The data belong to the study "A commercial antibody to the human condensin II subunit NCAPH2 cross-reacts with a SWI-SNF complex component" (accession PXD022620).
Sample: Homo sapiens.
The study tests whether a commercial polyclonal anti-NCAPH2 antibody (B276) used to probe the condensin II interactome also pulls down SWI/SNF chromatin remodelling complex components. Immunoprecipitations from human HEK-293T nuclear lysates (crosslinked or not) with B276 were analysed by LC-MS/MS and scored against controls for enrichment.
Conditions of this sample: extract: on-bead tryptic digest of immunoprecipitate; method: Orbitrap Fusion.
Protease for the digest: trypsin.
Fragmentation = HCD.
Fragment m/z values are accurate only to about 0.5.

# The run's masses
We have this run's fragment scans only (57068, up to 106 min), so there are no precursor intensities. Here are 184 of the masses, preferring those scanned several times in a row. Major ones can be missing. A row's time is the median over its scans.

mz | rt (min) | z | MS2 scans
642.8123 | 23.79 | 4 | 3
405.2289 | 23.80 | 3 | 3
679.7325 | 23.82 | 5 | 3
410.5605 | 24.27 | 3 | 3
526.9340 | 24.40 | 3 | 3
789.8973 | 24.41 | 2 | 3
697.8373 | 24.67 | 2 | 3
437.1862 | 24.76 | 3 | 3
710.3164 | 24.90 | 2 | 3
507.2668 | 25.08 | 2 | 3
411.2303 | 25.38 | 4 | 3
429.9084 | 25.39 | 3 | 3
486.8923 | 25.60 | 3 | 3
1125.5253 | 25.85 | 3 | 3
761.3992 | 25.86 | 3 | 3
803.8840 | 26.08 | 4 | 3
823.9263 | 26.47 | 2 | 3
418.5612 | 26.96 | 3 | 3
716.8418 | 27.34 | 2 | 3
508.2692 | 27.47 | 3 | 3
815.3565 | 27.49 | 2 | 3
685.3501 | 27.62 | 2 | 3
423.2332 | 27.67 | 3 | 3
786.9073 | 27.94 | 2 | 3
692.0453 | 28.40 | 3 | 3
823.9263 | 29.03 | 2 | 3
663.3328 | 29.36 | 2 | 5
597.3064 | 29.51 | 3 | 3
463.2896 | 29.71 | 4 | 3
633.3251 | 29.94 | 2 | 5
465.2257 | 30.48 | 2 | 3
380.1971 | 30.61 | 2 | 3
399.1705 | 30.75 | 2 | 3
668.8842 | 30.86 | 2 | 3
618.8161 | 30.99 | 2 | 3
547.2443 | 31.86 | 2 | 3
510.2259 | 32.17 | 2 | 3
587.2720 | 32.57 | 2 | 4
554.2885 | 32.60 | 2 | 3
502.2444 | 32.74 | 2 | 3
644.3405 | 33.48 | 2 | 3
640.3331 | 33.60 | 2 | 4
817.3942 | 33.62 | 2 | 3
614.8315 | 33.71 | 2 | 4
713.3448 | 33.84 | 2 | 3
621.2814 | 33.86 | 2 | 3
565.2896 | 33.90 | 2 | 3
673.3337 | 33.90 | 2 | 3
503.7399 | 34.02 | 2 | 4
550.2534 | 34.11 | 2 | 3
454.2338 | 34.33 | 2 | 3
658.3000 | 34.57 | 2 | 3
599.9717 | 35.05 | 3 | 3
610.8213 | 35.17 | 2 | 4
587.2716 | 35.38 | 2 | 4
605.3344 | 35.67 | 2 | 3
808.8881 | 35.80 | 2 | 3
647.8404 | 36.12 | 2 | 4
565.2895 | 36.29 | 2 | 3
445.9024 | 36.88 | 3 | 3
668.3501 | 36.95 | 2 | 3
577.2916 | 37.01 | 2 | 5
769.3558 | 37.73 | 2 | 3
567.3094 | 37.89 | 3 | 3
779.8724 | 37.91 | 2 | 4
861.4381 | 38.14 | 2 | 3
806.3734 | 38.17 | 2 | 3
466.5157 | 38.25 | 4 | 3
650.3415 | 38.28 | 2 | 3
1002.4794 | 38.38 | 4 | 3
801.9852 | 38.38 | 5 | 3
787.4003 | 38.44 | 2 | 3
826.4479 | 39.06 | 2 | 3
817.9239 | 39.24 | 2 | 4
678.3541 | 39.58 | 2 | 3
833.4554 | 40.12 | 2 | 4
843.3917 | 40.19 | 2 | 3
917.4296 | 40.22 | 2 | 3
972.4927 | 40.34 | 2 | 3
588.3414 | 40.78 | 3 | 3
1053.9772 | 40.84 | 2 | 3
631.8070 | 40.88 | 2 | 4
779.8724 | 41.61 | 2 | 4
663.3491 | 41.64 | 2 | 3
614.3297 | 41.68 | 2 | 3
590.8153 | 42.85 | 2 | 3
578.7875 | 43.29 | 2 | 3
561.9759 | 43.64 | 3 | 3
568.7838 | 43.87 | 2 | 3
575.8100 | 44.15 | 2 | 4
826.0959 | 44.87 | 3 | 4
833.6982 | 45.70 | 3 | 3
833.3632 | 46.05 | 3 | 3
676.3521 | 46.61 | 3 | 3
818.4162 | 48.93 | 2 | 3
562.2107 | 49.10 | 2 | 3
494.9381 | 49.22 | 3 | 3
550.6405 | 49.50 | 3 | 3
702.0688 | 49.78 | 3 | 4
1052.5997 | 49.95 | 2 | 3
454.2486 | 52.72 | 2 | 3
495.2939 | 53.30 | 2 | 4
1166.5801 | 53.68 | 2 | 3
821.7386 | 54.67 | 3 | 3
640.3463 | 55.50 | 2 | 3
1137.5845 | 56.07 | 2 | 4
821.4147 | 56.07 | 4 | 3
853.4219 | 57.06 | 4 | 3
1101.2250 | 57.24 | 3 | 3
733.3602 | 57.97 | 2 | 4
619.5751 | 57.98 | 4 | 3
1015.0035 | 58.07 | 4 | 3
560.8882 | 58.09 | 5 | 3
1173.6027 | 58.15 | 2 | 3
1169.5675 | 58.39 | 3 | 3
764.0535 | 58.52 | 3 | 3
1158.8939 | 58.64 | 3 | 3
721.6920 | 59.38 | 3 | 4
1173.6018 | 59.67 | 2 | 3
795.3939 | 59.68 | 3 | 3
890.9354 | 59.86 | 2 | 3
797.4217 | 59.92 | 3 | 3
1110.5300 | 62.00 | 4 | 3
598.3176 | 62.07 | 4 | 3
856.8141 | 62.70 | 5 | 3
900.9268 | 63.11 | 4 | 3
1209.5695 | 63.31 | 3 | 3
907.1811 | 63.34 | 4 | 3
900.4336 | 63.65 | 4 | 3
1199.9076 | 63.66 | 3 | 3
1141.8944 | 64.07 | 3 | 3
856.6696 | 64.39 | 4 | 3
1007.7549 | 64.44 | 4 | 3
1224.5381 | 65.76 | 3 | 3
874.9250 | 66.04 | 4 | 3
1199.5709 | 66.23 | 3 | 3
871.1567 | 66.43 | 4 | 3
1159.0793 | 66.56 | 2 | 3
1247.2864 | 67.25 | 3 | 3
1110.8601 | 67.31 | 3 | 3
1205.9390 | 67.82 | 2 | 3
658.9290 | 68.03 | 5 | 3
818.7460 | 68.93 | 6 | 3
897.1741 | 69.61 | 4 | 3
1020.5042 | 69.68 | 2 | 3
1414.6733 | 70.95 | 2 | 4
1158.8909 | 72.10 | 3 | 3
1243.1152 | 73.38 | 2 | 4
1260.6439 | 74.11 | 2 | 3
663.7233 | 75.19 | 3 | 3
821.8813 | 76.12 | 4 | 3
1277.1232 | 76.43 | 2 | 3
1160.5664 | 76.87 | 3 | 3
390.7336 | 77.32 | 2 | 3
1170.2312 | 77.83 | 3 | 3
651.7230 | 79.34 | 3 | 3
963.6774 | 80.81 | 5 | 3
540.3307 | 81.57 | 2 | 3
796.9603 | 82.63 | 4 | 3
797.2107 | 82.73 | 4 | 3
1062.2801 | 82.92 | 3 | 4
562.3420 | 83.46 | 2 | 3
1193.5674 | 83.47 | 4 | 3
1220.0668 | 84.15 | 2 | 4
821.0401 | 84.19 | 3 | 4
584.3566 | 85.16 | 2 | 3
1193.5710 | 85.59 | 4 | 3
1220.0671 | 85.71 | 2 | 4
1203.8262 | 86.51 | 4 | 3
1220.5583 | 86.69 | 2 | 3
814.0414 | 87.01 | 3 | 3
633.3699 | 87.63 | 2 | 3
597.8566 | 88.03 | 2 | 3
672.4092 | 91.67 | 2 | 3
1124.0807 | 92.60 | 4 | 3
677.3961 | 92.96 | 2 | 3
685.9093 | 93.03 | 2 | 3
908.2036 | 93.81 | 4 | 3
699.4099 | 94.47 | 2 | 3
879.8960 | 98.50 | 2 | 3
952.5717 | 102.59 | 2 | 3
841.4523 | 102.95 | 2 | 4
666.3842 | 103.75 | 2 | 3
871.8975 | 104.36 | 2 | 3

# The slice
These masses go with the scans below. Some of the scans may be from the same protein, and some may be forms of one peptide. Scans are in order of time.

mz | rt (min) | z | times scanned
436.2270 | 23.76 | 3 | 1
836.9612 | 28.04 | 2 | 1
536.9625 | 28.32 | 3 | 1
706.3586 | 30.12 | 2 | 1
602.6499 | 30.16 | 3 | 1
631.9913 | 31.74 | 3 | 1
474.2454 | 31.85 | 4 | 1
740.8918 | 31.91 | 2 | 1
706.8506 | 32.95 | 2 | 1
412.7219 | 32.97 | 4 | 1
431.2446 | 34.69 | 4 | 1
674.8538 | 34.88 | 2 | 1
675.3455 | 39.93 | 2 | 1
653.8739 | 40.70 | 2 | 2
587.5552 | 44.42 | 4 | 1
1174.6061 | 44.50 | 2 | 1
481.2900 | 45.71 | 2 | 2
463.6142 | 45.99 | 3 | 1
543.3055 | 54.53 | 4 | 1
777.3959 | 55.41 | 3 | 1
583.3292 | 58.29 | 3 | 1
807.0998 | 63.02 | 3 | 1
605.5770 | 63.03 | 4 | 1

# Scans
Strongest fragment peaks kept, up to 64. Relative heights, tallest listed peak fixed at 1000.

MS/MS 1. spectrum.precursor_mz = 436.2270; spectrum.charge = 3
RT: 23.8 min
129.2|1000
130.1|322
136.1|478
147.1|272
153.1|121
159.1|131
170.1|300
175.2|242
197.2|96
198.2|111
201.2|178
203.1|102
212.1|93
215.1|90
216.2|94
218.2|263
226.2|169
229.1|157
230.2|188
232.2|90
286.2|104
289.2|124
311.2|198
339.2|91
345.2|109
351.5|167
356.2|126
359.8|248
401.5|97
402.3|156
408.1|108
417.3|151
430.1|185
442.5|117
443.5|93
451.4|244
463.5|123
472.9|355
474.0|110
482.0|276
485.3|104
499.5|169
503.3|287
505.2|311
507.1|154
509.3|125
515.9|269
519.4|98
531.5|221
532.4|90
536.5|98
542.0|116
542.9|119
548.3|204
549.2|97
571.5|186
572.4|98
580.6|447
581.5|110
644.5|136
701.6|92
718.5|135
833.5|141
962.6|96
Candidate sequences: {"NMVEDSKTLAAK": "99%"}
Protein: Structural maintenance of chromosomes protein 2 (SMC2, O95347)
Labelled peaks: y1-H2O 129.2, b11²⁺ 580.6, y9-H2O²⁺ 472.9, y5 503.3, y9²⁺ 482.0, y1 147.1, y2 218.2, y7²⁺ 359.8, y10²⁺ 531.5, y2-NH3 201.2, b2-NH3 229.1, y4 402.3, y8²⁺ 417.3, y8 833.5, y7 718.5, y3 289.2, b3 345.2, y5-H2O 485.3, y9 962.6

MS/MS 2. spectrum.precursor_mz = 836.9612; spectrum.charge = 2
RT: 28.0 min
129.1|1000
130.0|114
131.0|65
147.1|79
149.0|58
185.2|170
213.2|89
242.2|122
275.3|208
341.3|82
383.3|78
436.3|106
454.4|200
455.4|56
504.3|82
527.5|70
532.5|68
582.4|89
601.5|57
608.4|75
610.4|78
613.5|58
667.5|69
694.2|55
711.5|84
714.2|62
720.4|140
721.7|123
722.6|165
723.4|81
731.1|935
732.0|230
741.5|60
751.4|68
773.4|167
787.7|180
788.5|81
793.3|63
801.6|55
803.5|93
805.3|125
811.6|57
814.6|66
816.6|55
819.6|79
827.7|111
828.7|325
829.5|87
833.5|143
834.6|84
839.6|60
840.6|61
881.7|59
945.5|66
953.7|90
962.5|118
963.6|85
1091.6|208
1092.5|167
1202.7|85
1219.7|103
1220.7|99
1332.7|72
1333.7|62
Candidate sequences: {"VIKLQEELSENDKK": "99%"}
Protein: Structural maintenance of chromosomes protein 2 (SMC2, O95347)
Labelled peaks: y1-H2O 129.1, y12²⁺ 731.1, y9 1091.6, y2 275.3, b4 454.4, y13²⁺ 787.7, a2 185.2, y9 M+1 1092.5, y7 833.5, y6 720.4, y8 962.5, b4-H2O 436.3, y10 1219.7, y10 M+1 1220.7, b8 953.7, b5 582.4, b2 213.2, y10-NH3 1202.7, y8 M+1 963.6, b6 711.5, y7 M+1 834.6, y4 504.3, b3 341.3, y1 147.1, y10²⁺ 610.4, y11 1332.7, y8-NH3 945.5, y11 M+1 1333.7, b7 840.6, y10-H2O²⁺ 601.5, b4 M+1 455.4, y7-NH3 816.6

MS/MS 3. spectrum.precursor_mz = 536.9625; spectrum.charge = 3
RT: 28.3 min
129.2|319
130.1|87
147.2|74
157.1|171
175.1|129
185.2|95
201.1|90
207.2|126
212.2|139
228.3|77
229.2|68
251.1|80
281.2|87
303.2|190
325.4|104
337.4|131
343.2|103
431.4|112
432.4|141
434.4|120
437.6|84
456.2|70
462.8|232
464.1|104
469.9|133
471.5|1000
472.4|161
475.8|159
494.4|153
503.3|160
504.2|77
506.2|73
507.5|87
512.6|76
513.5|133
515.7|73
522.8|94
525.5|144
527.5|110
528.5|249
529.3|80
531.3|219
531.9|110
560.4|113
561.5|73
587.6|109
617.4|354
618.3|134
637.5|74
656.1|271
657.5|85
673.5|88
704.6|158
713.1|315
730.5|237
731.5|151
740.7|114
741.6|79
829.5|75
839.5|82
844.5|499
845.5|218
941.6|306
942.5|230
Candidate sequences: {"ALNHEIEELEKRK": "99%"}
Protein: Structural maintenance of chromosomes protein 2 (SMC2, O95347)
Labelled peaks: y1-H2O 129.2, y11²⁺ 713.1, y10²⁺ 656.1, parent-H2O³⁺ 531.3, y2 303.2, a2 157.1, y11³⁺ 475.8, b9²⁺ 525.5, y5²⁺ 337.4, y4 560.4, y3 431.4, y9²⁺ 587.6, b2 185.2, y8²⁺ 522.8, y5 673.5, y1 147.2

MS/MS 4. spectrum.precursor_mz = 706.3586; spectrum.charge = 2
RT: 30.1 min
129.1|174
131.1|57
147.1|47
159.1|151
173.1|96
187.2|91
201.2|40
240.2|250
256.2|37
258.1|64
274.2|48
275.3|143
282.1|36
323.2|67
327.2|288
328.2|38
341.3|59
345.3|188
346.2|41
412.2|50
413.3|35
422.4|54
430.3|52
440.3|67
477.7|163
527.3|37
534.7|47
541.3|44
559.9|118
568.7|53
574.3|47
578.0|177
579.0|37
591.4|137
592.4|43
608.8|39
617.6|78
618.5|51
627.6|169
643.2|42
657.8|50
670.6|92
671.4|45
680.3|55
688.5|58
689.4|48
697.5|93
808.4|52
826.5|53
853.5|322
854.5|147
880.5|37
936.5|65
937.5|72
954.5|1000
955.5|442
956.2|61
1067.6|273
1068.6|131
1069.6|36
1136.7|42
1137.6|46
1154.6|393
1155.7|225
Candidate sequences: {"ASVSITFDNSDKK": "99%"}
Protein: Structural maintenance of chromosomes protein 2 (SMC2, O95347)
Labelled peaks: y8 954.5, y8 M+1 955.5, y10 1154.6, y7 853.5, b4-H2O 327.2, y9 1067.6, b3-H2O 240.2, y10 M+1 1155.7, b4 345.3, y10²⁺ 578.0, y1-H2O 129.1, y11²⁺ 627.6, y8²⁺ 477.7, b2 159.1, y7 M+1 854.5, y2 275.3, y5 591.4, y9 M+1 1068.6, parent-H2O²⁺ 697.5, y8-NH3 937.5, b5-H2O 440.3, y8-H2O 936.5, b3 258.1, a2 131.1, a5 430.3, y5-NH3 574.3, y1 147.1, b6-H2O 541.3, y5 M+1 592.4, y10-H2O 1136.7

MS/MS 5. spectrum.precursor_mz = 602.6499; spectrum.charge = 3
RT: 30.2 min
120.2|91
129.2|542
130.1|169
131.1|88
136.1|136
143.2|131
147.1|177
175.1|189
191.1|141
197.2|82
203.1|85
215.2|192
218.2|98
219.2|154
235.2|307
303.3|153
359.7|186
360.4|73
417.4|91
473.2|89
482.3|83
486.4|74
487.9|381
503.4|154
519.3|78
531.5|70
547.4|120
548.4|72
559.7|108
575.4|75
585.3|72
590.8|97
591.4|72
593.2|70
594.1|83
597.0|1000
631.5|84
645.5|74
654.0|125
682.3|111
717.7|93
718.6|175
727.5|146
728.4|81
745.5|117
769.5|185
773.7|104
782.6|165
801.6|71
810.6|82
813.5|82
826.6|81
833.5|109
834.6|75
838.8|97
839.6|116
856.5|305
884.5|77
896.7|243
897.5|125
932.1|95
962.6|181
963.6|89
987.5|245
Relative to scan 1, this peptide measures about 499.27 Da heavier. The peaks in common include that scan's y1, y2, y5, y7, y8, y8²⁺, y9 and y10²⁺.
Candidate sequences: {"ELEKNMVEDSKTLAAK": "99%"}
Protein: Structural maintenance of chromosomes protein 2 (SMC2, O95347)
Labelled peaks: y1-H2O 129.2, a2 215.2, y9 962.6, y1 147.1, y7 718.6, y14²⁺ 782.6, y5 503.4, b6-H2O 727.5, y12²⁺ 654.0, b6 745.5, y8 833.5, y2 218.2, y8²⁺ 417.4, y9 M+1 963.6, y6 631.5, b6-H2O M+1 728.4, y8 M+1 834.6, y5-NH3 486.4, y10²⁺ 531.5

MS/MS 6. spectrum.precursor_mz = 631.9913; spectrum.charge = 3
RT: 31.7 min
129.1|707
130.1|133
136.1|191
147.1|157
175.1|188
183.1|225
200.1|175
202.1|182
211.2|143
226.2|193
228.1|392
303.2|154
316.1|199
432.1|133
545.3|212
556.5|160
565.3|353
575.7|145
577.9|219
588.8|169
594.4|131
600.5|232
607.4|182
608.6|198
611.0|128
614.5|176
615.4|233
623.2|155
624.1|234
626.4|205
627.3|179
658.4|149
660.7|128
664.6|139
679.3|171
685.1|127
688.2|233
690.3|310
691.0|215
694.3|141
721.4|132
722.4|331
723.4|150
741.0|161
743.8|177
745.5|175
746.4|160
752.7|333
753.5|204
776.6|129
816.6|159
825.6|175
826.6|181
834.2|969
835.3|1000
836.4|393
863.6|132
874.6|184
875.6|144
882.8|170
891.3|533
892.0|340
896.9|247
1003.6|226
Candidate sequences: {"LNYEENKEESLLEKR": "99%"}
Protein: Structural maintenance of chromosomes protein 2 (SMC2, O95347)
Labelled peaks: y13²⁺ 834.2, y14²⁺ or b7 891.3, b2 228.1, y12²⁺ 752.7, y11²⁺ 688.2, y8 1003.6, y4 545.3, imm(Y) 136.1, y1 175.1, y7 874.6, a2 200.1, y6 745.5, y13³⁺ 556.5, y10²⁺ 623.2, y2 303.2, y5 658.4, b2-NH3 211.2, y3 432.1

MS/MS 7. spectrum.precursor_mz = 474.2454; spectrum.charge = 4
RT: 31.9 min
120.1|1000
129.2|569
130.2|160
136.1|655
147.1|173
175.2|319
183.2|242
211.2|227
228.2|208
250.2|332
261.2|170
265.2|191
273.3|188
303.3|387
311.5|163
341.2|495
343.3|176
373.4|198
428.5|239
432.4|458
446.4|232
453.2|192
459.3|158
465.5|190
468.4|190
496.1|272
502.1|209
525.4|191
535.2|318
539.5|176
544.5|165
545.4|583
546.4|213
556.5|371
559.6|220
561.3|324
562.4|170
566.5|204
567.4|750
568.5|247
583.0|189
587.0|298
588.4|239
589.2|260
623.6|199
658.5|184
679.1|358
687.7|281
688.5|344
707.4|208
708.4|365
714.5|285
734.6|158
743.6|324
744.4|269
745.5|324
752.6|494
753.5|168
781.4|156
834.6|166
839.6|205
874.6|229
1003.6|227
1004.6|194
Same neutral mass as scan 6, in a different charge state and at about the same time. Recurring here: that scan's y4, y5, y6, y7, y8, y10²⁺, y12²⁺ and y13³⁺.
Candidate sequences: {"LNYEENKEESLLEKR": "99%"}
Protein: Structural maintenance of chromosomes protein 2 (SMC2, O95347)
Labelled peaks: imm(Y) 136.1, y4 545.4, y12²⁺ 752.6, y3 432.4, y2 303.3, y13³⁺ 556.5, y6 745.5, y1 175.2, b7²⁺ 446.4, y7 874.6, b2-NH3 211.2, y8 1003.6, y4 M+1 546.4, b2 228.2, y9²⁺ or b9-H2O²⁺ 566.5, y10²⁺ 623.6, y4²⁺ 273.3, y5 658.5

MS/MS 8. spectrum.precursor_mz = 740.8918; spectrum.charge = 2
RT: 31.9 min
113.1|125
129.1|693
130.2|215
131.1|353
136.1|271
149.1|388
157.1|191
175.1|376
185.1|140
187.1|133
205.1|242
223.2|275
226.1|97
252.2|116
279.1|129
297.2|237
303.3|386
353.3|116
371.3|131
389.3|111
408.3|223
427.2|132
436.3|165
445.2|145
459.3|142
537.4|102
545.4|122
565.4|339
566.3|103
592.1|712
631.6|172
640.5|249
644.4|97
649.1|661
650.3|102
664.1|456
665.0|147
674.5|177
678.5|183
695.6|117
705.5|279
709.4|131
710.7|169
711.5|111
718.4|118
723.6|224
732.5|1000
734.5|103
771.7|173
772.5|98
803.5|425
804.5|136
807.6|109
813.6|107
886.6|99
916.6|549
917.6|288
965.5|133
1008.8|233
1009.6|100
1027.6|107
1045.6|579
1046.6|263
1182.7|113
Relative to scan 3, the neutral mass is about 128.10 Da lighter. Shared peaks include scan 3's b2. Moved by the same mass, divided by the ion's charge: that scan's y2 to 175.1 (y1 here), y3 to 303.3 (y2 here), y5 to 545.4 (y4 here), y10²⁺ to 592.1 (y9²⁺ here), y11²⁺ to 649.1 (y10²⁺ here).
Candidate sequences: {"ALNHEIEELEKR": "99%"}
Protein: Structural maintenance of chromosomes protein 2 (SMC2, O95347)
Labelled peaks: y9²⁺ 592.1, y10²⁺ 649.1, y8 1045.6, y7 916.6, y6 803.5, y2 303.3, y1 175.1, b5 565.4, y7 M+1 917.6, y11²⁺ 705.5, y8 M+1 1046.6, a4 408.3, a2 or y1-H2O 157.1, b6 678.5, y5 674.5, b4 436.3, b2 185.1, y6 M+1 804.5, y4 545.4, y9 1182.7, b7 807.6, y8-H2O 1027.6, b5 M+1 566.3, a5 537.4

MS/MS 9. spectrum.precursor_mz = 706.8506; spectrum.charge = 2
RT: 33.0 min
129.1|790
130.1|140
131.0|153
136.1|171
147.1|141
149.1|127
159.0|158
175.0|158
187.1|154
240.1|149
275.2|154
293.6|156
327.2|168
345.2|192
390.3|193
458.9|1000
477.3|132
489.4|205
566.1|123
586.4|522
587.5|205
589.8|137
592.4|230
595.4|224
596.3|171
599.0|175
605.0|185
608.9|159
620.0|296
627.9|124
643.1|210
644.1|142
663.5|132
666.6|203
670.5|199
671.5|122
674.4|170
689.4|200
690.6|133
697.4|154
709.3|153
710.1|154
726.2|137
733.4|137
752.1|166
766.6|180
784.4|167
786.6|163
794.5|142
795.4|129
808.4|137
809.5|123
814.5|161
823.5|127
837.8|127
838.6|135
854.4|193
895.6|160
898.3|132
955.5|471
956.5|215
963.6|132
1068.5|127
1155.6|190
Against scan 4, the neutral mass is about 0.98 Da heavier. The peaks in common include that scan's b2, b4, y1, y2 and y11²⁺.
Candidate sequences: {"ASVSITFDN(+0.98)SDKK": "99%"}
Protein: Structural maintenance of chromosomes protein 2 (SMC2, O95347)
Labelled peaks: y1-H2O 129.1, y8 955.5, y5 592.4, y8 M+1 956.5, y7 854.4, y3 390.3, b4 345.2, y10 1155.6, b4-H2O 327.2, b2 159.0, y2 275.2, y1 147.1, y4 477.3, y9 1068.5, y11²⁺ 627.9

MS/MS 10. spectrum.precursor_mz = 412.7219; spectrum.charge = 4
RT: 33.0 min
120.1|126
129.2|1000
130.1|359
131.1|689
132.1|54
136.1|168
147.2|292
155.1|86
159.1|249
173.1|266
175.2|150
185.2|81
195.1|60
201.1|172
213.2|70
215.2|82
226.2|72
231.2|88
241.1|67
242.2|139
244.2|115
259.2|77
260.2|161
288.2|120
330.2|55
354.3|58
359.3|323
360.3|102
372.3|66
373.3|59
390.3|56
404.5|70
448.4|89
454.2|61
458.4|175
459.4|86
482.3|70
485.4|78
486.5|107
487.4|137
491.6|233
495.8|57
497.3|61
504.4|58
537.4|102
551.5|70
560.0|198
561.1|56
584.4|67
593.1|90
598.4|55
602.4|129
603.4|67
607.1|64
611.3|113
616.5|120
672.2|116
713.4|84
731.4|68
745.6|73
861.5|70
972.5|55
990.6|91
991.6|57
Candidate sequences: {"SAEELKEMQDKVIK": "99%"}
Protein: Structural maintenance of chromosomes protein 2 (SMC2, O95347)
Labelled peaks: y1-H2O 129.2, a2 131.1, y3 359.3, y1 147.2, b2 159.1, y9²⁺ 560.0, y2 260.2, y2-H2O 242.2, y4 487.4, y5 602.4, b3 288.2, y10²⁺ 616.5, y4²⁺ 244.2, y3 M+1 360.3, y8 990.6, y6-NH3 713.4, y12²⁺ 745.6, y7 861.5, y5-H2O 584.4, y5 M+1 603.4, y8 M+1 991.6, y8²⁺ 495.8, y8-H2O 972.5

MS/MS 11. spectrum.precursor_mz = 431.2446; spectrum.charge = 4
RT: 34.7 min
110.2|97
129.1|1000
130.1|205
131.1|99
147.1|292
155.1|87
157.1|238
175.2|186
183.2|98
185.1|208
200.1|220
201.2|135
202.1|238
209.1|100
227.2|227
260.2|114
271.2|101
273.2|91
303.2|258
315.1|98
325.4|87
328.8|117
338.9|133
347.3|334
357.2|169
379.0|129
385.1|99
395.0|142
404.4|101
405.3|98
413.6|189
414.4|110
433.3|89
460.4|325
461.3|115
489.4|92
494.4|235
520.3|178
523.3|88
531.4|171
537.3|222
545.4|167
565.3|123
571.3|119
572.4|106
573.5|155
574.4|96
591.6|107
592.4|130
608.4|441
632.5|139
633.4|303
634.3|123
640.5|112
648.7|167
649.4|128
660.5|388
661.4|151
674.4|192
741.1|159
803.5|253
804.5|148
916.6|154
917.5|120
Relative to scan 8, this peptide measures about 241.18 Da heavier. Recurring here: scan 8's y1, y2, y4, y5, y6 and y7.
Candidate sequences: {"IKALNHEIEELEKR": "99%"}
Protein: Structural maintenance of chromosomes protein 2 (SMC2, O95347)
Labelled peaks: b6-NH3 660.5, b8²⁺ 460.4, y2 303.2, y6 803.5, y5 674.4, y1 175.2, y4 545.4, y12²⁺ 741.1, y7 916.6, b6-NH3 M+1 661.4, y6 M+1 804.5, imm(H) 110.2, y8²⁺ or b5-NH3 523.3

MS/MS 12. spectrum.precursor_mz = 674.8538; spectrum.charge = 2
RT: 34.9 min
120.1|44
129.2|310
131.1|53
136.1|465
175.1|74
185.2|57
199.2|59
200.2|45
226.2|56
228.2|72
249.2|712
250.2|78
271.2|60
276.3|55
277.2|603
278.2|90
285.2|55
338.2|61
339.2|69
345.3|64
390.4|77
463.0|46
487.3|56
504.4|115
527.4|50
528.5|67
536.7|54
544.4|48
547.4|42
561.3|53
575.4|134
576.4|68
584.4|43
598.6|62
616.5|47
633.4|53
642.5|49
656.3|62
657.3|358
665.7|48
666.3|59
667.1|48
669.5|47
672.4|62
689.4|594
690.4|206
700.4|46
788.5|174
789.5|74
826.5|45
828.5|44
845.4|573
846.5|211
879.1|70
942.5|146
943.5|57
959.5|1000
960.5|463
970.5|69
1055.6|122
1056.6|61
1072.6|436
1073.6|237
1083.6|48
Candidate sequences: {"YLINGVNANNTR": "99%"}
Protein: Structural maintenance of chromosomes protein 2 (SMC2, O95347)
Labelled peaks: y9 959.5, a2 249.2, b2 277.2, y6 689.4, y8 845.4, y9 M+1 960.5, y10 1072.6, y8 M+1 846.5, y6 M+1 690.4, y7 788.5, b9-NH3 or y9-NH3 942.5, y5 575.4, b10-H2O or y10-NH3 1055.6, y4 or b4 504.4, y1 175.1, y7 M+1 789.5, y5 M+1 576.4, y6²⁺ 345.3, y6-NH3 672.4, y2 276.3, b5 561.3, b6-H2O 642.5, b5-NH3 544.4

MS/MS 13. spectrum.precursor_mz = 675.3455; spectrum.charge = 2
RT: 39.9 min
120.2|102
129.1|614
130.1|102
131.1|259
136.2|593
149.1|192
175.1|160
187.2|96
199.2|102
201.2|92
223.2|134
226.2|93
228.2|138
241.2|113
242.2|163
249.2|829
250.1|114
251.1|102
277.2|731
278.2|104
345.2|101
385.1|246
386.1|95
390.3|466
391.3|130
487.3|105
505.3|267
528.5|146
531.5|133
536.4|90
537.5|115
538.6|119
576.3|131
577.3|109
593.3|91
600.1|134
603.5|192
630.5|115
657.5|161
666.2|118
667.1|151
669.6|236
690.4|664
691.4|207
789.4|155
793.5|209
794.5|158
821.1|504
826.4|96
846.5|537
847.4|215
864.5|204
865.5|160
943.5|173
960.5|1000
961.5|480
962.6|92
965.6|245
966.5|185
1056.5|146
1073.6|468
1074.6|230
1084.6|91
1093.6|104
Candidate sequences: {"YLINGVNAN(+0.98)NTR": "55%", "YLINGVNANN(+0.98)TR": "40%"}
Protein: Structural maintenance of chromosomes protein 2 (SMC2, O95347)
Labelled peaks, taking the likeliest candidate: y9 960.5, a2 249.2, b2 277.2, y6 690.4, y8 846.5, y9 M+1 961.5, y10 1073.6, y3 or b3 390.3, y4 505.3, y8 M+1 847.4, y6 M+1 691.4, b9-NH3 or y9-NH3 943.5, y1 175.1, y7 789.4, b10-H2O or y10-NH3 1056.5, y5 576.3, y10²⁺ 537.5, b4-NH3 or y4-H2O 487.3

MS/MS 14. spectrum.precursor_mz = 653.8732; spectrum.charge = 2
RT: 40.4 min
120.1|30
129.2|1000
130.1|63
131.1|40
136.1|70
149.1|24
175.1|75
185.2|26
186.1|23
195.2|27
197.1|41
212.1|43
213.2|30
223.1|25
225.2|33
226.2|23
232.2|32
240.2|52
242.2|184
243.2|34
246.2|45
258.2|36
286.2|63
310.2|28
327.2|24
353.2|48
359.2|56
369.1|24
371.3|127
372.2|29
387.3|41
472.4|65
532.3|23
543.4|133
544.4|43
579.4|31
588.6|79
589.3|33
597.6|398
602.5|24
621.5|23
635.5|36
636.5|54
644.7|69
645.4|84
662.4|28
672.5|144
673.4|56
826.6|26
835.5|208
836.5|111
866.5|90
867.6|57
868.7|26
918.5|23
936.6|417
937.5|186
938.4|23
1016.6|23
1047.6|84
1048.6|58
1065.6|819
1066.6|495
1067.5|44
Candidate sequences: {"LKETYEALLAR": "99%"}
Protein: Structural maintenance of chromosomes protein 2 (SMC2, O95347)
Labelled peaks: y9 1065.6, y9 M+1 1066.6, y8 936.6, y10²⁺ 597.6, y7 835.5, y8 M+1 937.5, b2 242.2, y6 672.5, y5 543.4, b3 371.3, y7 M+1 836.5, y9-H2O 1047.6, y1 175.1, imm(Y) 136.1, y3 359.2, y6 M+1 673.4, b3-H2O 353.2, y2 246.2, y5 M+1 544.4, b2-NH3 225.2, b3 M+1 372.2, y8-H2O 918.5

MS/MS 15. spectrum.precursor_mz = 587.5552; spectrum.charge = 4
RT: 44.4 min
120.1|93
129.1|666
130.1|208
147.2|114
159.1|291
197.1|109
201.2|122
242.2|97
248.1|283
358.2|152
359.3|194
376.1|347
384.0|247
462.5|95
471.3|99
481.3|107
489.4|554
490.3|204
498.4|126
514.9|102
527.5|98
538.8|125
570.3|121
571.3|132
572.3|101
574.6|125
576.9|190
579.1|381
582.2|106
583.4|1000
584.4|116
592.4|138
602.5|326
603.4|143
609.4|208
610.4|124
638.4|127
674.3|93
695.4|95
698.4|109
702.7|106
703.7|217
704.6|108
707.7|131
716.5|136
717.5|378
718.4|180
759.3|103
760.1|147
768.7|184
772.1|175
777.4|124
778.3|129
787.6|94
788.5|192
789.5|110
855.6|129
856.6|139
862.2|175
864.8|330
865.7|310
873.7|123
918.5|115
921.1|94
Candidate sequences: {"QLKQQWEMKTEEADLLQTK": "99%"}
Protein: Structural maintenance of chromosomes protein 2 (SMC2, O95347)
Labelled peaks: parent-H2O⁴⁺ 583.4, y1-H2O 129.1, y4 489.4, y6 717.5, y3 376.1, y5 602.5, imm(W) 159.1, y2 248.1, b5-NH3 609.4, y4 M+1 490.3, y3-NH3 or y6²⁺ 359.3, y7 788.5, y13²⁺ 768.7, y6 M+1 718.4, y3-H2O 358.2, y5 M+1 603.4, y11²⁺ 638.4, b4 498.4, y10²⁺ or y14³⁺ 574.6, b14²⁺ 873.7, y1 147.2, y7 M+1 789.5, b4-NH3 481.3, y4-H2O or b7²⁺ 471.3, b2 242.2, b15-H2O²⁺ 921.1

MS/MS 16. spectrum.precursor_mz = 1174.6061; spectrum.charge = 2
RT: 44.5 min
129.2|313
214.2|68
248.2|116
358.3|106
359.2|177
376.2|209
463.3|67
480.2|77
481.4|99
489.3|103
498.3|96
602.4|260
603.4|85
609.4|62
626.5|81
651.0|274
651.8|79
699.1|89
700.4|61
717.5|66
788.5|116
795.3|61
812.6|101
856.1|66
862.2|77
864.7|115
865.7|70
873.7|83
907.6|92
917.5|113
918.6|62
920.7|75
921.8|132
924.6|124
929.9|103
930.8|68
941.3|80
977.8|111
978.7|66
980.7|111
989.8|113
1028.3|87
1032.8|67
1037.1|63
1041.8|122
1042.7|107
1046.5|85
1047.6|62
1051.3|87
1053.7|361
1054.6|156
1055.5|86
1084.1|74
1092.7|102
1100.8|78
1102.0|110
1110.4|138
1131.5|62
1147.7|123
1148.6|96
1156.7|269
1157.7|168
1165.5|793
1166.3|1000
Candidate sequences: {"QLKQQWEMKTEEADLLQTK as its M+1 isotope": "99%"}
Protein: Structural maintenance of chromosomes protein 2 (SMC2, O95347)
Labelled peaks: parent-H2O²⁺ 1165.5, y17²⁺ 1053.7, y1-H2O 129.2, y5 602.4, y3 376.2, y3-NH3 359.2, y18²⁺ 1110.4, y10 1147.7, y2 248.2, y7 788.5, y8 917.5, y3-H2O 358.3, y4 489.3, b6 812.6, b4-NH3 481.4, y10 M+1 1148.6, b4 498.3, y9 1046.5, y5 M+1 603.4, b5 626.5, b4-H2O 480.2, a2 214.2, y6 717.5, y9 M+1 1047.6, y8 M+1 918.6, b5-NH3 609.4, b6-NH3 795.3, y6-NH3 700.4

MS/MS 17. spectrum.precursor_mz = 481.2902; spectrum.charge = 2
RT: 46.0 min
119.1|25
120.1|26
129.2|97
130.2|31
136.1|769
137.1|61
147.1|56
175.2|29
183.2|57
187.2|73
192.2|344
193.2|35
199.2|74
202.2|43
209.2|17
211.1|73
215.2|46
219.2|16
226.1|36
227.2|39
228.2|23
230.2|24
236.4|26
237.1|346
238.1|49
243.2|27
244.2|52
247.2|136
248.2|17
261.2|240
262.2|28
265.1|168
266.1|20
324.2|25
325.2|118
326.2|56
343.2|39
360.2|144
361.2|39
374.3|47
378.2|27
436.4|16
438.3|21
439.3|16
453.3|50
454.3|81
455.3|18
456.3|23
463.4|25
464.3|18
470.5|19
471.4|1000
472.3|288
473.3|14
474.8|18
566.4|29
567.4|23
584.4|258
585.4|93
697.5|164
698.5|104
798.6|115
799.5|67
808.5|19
Candidate sequences: {"YTIIPLNK": "99%"}
Protein: Structural maintenance of chromosomes protein 2 (SMC2, O95347)
Labelled peaks: y4 471.4, a2 237.1, y5 584.4, y2 261.2, b2 265.1, y6 697.5, b3-H2O 360.2, b2-H2O 247.2, y7 798.6, y1-H2O 129.2, y5 M+1 585.4, y4-NH3 454.3, y7 M+1 799.5, y1 147.1, y2-NH3 244.2, y4-H2O 453.3, y3 374.3, y5-H2O 566.4, b3 378.2, y2-H2O 243.2, a4 463.4, y4-NH3 M+1 455.3

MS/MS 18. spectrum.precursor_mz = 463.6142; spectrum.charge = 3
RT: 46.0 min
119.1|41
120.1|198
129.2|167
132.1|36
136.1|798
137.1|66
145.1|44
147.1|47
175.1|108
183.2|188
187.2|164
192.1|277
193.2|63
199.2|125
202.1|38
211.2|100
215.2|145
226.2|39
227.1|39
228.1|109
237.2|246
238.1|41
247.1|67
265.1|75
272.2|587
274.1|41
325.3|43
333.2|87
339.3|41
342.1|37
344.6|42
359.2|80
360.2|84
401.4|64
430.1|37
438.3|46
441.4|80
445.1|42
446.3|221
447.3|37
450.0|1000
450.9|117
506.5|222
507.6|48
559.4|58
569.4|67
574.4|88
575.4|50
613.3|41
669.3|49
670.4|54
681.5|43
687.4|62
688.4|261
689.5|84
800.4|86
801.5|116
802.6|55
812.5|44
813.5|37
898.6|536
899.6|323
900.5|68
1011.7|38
Compared with scan 17, this peptide measures about 427.25 Da heavier. The peaks in common include scan 17's b2. Shifted by that mass: that scan's y1 to 574.4 (y5 here), y2 to 688.4 (y6 here), y3 to 801.5 (y7 here), y4 to 898.6 (y8 here), y5 to 1011.7 (y9 here).
Candidate sequences: {"YTIIPLNKISAR": "99%"}
Protein: Structural maintenance of chromosomes protein 2 (SMC2, O95347)
Labelled peaks: y8²⁺ 450.0, imm(Y) 136.1, y8 898.6, y8 M+1 899.6, y6 688.4, a2 237.2, y9²⁺ 506.5, y4 446.3, y7 801.5, y2-H2O 228.1, y1 175.1, y5 574.4, y3 333.2, b3-H2O 360.2, y6 M+1 689.5, b2 265.1, b2-H2O 247.1, y7²⁺ 401.4, y7 M+1 802.6, y9 1011.7, y4 M+1 447.3

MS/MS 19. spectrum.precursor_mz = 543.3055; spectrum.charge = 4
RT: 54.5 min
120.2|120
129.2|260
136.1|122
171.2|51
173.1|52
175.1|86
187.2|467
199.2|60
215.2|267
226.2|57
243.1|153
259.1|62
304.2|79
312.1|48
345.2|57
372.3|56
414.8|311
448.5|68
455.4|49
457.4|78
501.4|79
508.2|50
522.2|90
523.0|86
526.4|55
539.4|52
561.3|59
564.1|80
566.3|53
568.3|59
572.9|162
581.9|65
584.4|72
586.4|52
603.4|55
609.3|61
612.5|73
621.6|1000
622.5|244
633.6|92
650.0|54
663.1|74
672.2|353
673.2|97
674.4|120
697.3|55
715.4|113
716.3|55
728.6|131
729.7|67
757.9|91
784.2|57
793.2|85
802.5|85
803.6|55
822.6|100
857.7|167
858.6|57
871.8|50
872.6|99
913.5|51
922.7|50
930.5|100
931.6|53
Candidate sequences: {"TILEEEITPTIQKLKEER": "99%"}
Protein: Structural maintenance of chromosomes protein 2 (SMC2, O95347)
Labelled peaks: y10²⁺ 621.6, a2 187.2, y11²⁺ 672.2, y10³⁺ or b7²⁺ 414.8, b2 215.2, y14²⁺ 857.7, y9²⁺ 572.9, y12²⁺ 728.6, y5 674.4, b6 715.4, y7 930.5, y1 175.1, y13²⁺ 793.2, y6 802.5, b10²⁺ or y9-H2O²⁺ 564.1, y2 304.2, b4 457.4, b5-H2O 568.3, y4 561.3, b6-H2O 697.3, b6 M+1 716.3, y6 M+1 803.6, y7 M+1 931.6, b5 586.4

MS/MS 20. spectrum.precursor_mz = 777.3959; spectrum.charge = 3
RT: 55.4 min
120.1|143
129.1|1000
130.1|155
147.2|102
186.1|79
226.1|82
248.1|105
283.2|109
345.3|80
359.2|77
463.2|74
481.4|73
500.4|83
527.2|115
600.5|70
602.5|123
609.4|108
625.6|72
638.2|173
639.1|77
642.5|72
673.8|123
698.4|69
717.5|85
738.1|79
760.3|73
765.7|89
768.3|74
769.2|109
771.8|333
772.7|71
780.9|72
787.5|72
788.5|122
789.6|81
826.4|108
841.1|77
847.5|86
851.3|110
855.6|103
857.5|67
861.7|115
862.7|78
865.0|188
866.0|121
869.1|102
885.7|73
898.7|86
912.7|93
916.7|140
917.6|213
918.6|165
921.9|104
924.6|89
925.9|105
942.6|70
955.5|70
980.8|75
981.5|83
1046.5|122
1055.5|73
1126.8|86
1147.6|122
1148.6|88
Compared with scan 15, the neutral mass is about 17.03 Da lighter. Recurring here: that scan's y1, y2, y5, y6, y7 and y13²⁺. Shifted by that mass, divided by the ion's charge: scan 15's b4 to 481.4, b14²⁺ to 865.0.
Candidate sequences: {"(-17.03)-QLKQQWEMKTEEADLLQTK": "99%"}
Protein: Structural maintenance of chromosomes protein 2 (SMC2, O95347)
Labelled peaks: y1-H2O 129.1, y8 917.6, b14²⁺ 865.0, y15-H2O²⁺ 916.7, y5 602.5, y9 1046.5, y10 1147.6, y7 788.5, y14²⁺ 861.7, b5 609.4, y2 248.1, y15²⁺ 925.9, b15²⁺ 921.9, y1 147.2, b7 924.6, y10 M+1 1148.6, y6 717.5, y13²⁺ 768.3, b8 1055.5, b4 481.4, b11-H2O²⁺ 698.4

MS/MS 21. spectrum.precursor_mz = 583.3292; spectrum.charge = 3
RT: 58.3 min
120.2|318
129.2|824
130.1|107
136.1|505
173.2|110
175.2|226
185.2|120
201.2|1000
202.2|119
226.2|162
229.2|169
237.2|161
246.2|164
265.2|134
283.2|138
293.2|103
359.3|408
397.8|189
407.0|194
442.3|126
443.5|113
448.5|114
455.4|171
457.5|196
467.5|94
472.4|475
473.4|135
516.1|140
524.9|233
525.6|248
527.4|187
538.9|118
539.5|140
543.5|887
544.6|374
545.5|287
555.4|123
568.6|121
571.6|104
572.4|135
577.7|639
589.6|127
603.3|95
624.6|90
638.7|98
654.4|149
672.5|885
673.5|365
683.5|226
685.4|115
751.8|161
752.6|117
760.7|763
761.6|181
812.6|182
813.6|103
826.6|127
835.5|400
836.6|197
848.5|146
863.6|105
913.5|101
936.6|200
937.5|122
Against scan 14, the neutral mass is about 441.23 Da heavier. Shared peaks include scan 14's y1, y2, y3, y5, y6, y7 and y8. Shifted by that mass: that scan's b2 to 683.5 (b6 here), b3 to 812.6 (b7 here).
Candidate sequences: {"DIGRLKETYEALLAR": "99%"}
Protein: Structural maintenance of chromosomes protein 2 (SMC2, O95347)
Labelled peaks: a2 201.2, y5 543.5, y6 672.5, y13²⁺ 760.7, parent-H2O³⁺ 577.7, imm(Y) 136.1, y4 472.4, y3 359.3, y7 835.5, y5 M+1 544.6, y6 M+1 673.5, y1 175.2, b6 683.5, y8 936.6, y7 M+1 836.6, b8²⁺ 457.5, b7²⁺ 407.0, b7-H2O²⁺ 397.8, b7 812.6, y4-NH3 455.4, b2 229.2, y2 246.2, y4 M+1 473.4, b4 442.3, b5 555.4, y8 M+1 937.5, b9²⁺ 538.9, b8-H2O²⁺ 448.5, b7 M+1 813.6, b8 913.5, b10²⁺ 603.3

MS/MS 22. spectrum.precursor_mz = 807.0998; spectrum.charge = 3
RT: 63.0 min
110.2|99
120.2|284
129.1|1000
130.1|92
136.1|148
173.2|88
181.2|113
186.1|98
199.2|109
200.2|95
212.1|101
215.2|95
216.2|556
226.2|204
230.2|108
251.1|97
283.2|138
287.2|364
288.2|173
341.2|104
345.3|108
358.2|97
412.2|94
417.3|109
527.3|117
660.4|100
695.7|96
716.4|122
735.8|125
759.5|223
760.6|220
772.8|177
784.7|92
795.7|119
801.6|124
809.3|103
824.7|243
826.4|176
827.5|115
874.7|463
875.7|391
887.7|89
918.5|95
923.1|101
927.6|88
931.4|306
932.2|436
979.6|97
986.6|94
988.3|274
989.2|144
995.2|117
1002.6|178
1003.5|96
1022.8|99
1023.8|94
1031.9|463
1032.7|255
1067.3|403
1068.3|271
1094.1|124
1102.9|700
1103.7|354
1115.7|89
Candidate sequences: {"SQAASILTKFQELKDVQDELR": "99%"}
Protein: Structural maintenance of chromosomes protein 2 (SMC2, O95347)
Labelled peaks: y19²⁺ 1102.9, b2 216.2, y7 or y14²⁺ 874.7, y17²⁺ 1031.9, y18²⁺ 1067.3, b3 287.2, y15²⁺ 931.4, imm(F) 120.2, y16²⁺ 988.3, y13²⁺ 824.7, y6 759.5, y8 1002.6, y2 288.2, y19³⁺ 735.8, y3 417.3, b4-NH3 341.2, y5 660.4, y17-H2O²⁺ 1022.8, b4 358.2, y8 M+1 1003.5, y9 1115.7

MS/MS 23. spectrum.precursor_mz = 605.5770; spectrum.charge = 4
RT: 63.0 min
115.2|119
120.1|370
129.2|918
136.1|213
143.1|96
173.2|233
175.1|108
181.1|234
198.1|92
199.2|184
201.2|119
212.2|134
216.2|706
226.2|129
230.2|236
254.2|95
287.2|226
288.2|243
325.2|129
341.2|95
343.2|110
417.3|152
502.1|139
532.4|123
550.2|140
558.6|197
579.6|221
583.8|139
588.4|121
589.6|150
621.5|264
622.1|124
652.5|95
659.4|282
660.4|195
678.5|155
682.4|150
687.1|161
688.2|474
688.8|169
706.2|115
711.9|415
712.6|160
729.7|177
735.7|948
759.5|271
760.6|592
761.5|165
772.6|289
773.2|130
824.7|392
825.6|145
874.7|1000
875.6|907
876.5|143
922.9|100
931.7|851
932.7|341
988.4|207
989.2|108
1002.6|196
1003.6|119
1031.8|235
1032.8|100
The same neutral mass as scan 22, in a different charge state and at about the same time. Recurring here: scan 22's y5, y6, y8, y13²⁺, y15²⁺, y16²⁺, y17²⁺ and y19³⁺.
Candidate sequences: {"SQAASILTKFQELKDVQDELR": "99%"}
Protein: Structural maintenance of chromosomes protein 2 (SMC2, O95347)
Labelled peaks: y14²⁺ or y7 874.7, y19³⁺ 735.7, y15²⁺ 931.7, b2 216.2, y12²⁺ 760.6, y17³⁺ 688.2, y13²⁺ 824.7, imm(F) 120.1, y6 759.5, y2 288.2, y17²⁺ 1031.8, b3 287.2, y16²⁺ 988.4, y9²⁺ 558.6, y8 1002.6, y5 660.4, b2-NH3 199.2, y11²⁺ 687.1, y3 or a5 417.3, y4 532.4, b11²⁺ 588.4, y8 M+1 1003.6, y1 175.1, b4-NH3 341.2, b2-H2O 198.1

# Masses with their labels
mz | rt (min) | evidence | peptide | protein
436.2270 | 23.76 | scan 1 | NMVEDSKTLAAK | SMC2
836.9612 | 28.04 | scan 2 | VIKLQEELSENDKK | SMC2
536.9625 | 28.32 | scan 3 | ALNHEIEELEKRK | SMC2
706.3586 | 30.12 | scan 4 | ASVSITFDNSDKK | SMC2
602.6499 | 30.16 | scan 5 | ELEKNMVEDSKTLAAK | SMC2
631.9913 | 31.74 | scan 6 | LNYEENKEESLLEKR | SMC2
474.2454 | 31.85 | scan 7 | LNYEENKEESLLEKR | SMC2
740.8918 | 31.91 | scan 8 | ALNHEIEELEKR | SMC2
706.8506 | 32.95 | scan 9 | ASVSITFDN(+0.98)SDKK | SMC2
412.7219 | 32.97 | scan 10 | SAEELKEMQDKVIK | SMC2
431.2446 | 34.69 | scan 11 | IKALNHEIEELEKR | SMC2
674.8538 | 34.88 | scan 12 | YLINGVNANNTR | SMC2
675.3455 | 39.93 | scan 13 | YLINGVNAN(+0.98)NTR (site uncertain) | SMC2
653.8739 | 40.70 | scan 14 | LKETYEALLAR | SMC2
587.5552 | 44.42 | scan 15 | QLKQQWEMKTEEADLLQTK | SMC2
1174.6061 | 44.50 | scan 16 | QLKQQWEMKTEEADLLQTK as its M+1 isotope | SMC2
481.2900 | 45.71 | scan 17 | YTIIPLNK | SMC2
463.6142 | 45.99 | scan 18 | YTIIPLNKISAR | SMC2
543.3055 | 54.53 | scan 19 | TILEEEITPTIQKLKEER | SMC2
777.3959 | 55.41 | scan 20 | (-17.03)-QLKQQWEMKTEEADLLQTK | SMC2
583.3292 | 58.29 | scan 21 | DIGRLKETYEALLAR | SMC2
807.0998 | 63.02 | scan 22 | SQAASILTKFQELKDVQDELR | SMC2
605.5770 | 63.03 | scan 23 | SQAASILTKFQELKDVQDELR | SMC2

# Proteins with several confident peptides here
- Scans 1, 2, 3, 4, 5, 6, 7, 8, 9, 10, 11, 12, 13, 14, 15, 16, 17, 18, 19, 20, 21, 22 and 23: 17 peptides of Structural maintenance of chromosomes protein 2 (SMC2, O95347). These scans cover residues 77-89, 115-126, 197-214, 249-288, 333-348, 468-482, 488-502, 573-584, 669-689 and 714-732 of its 1197 residues.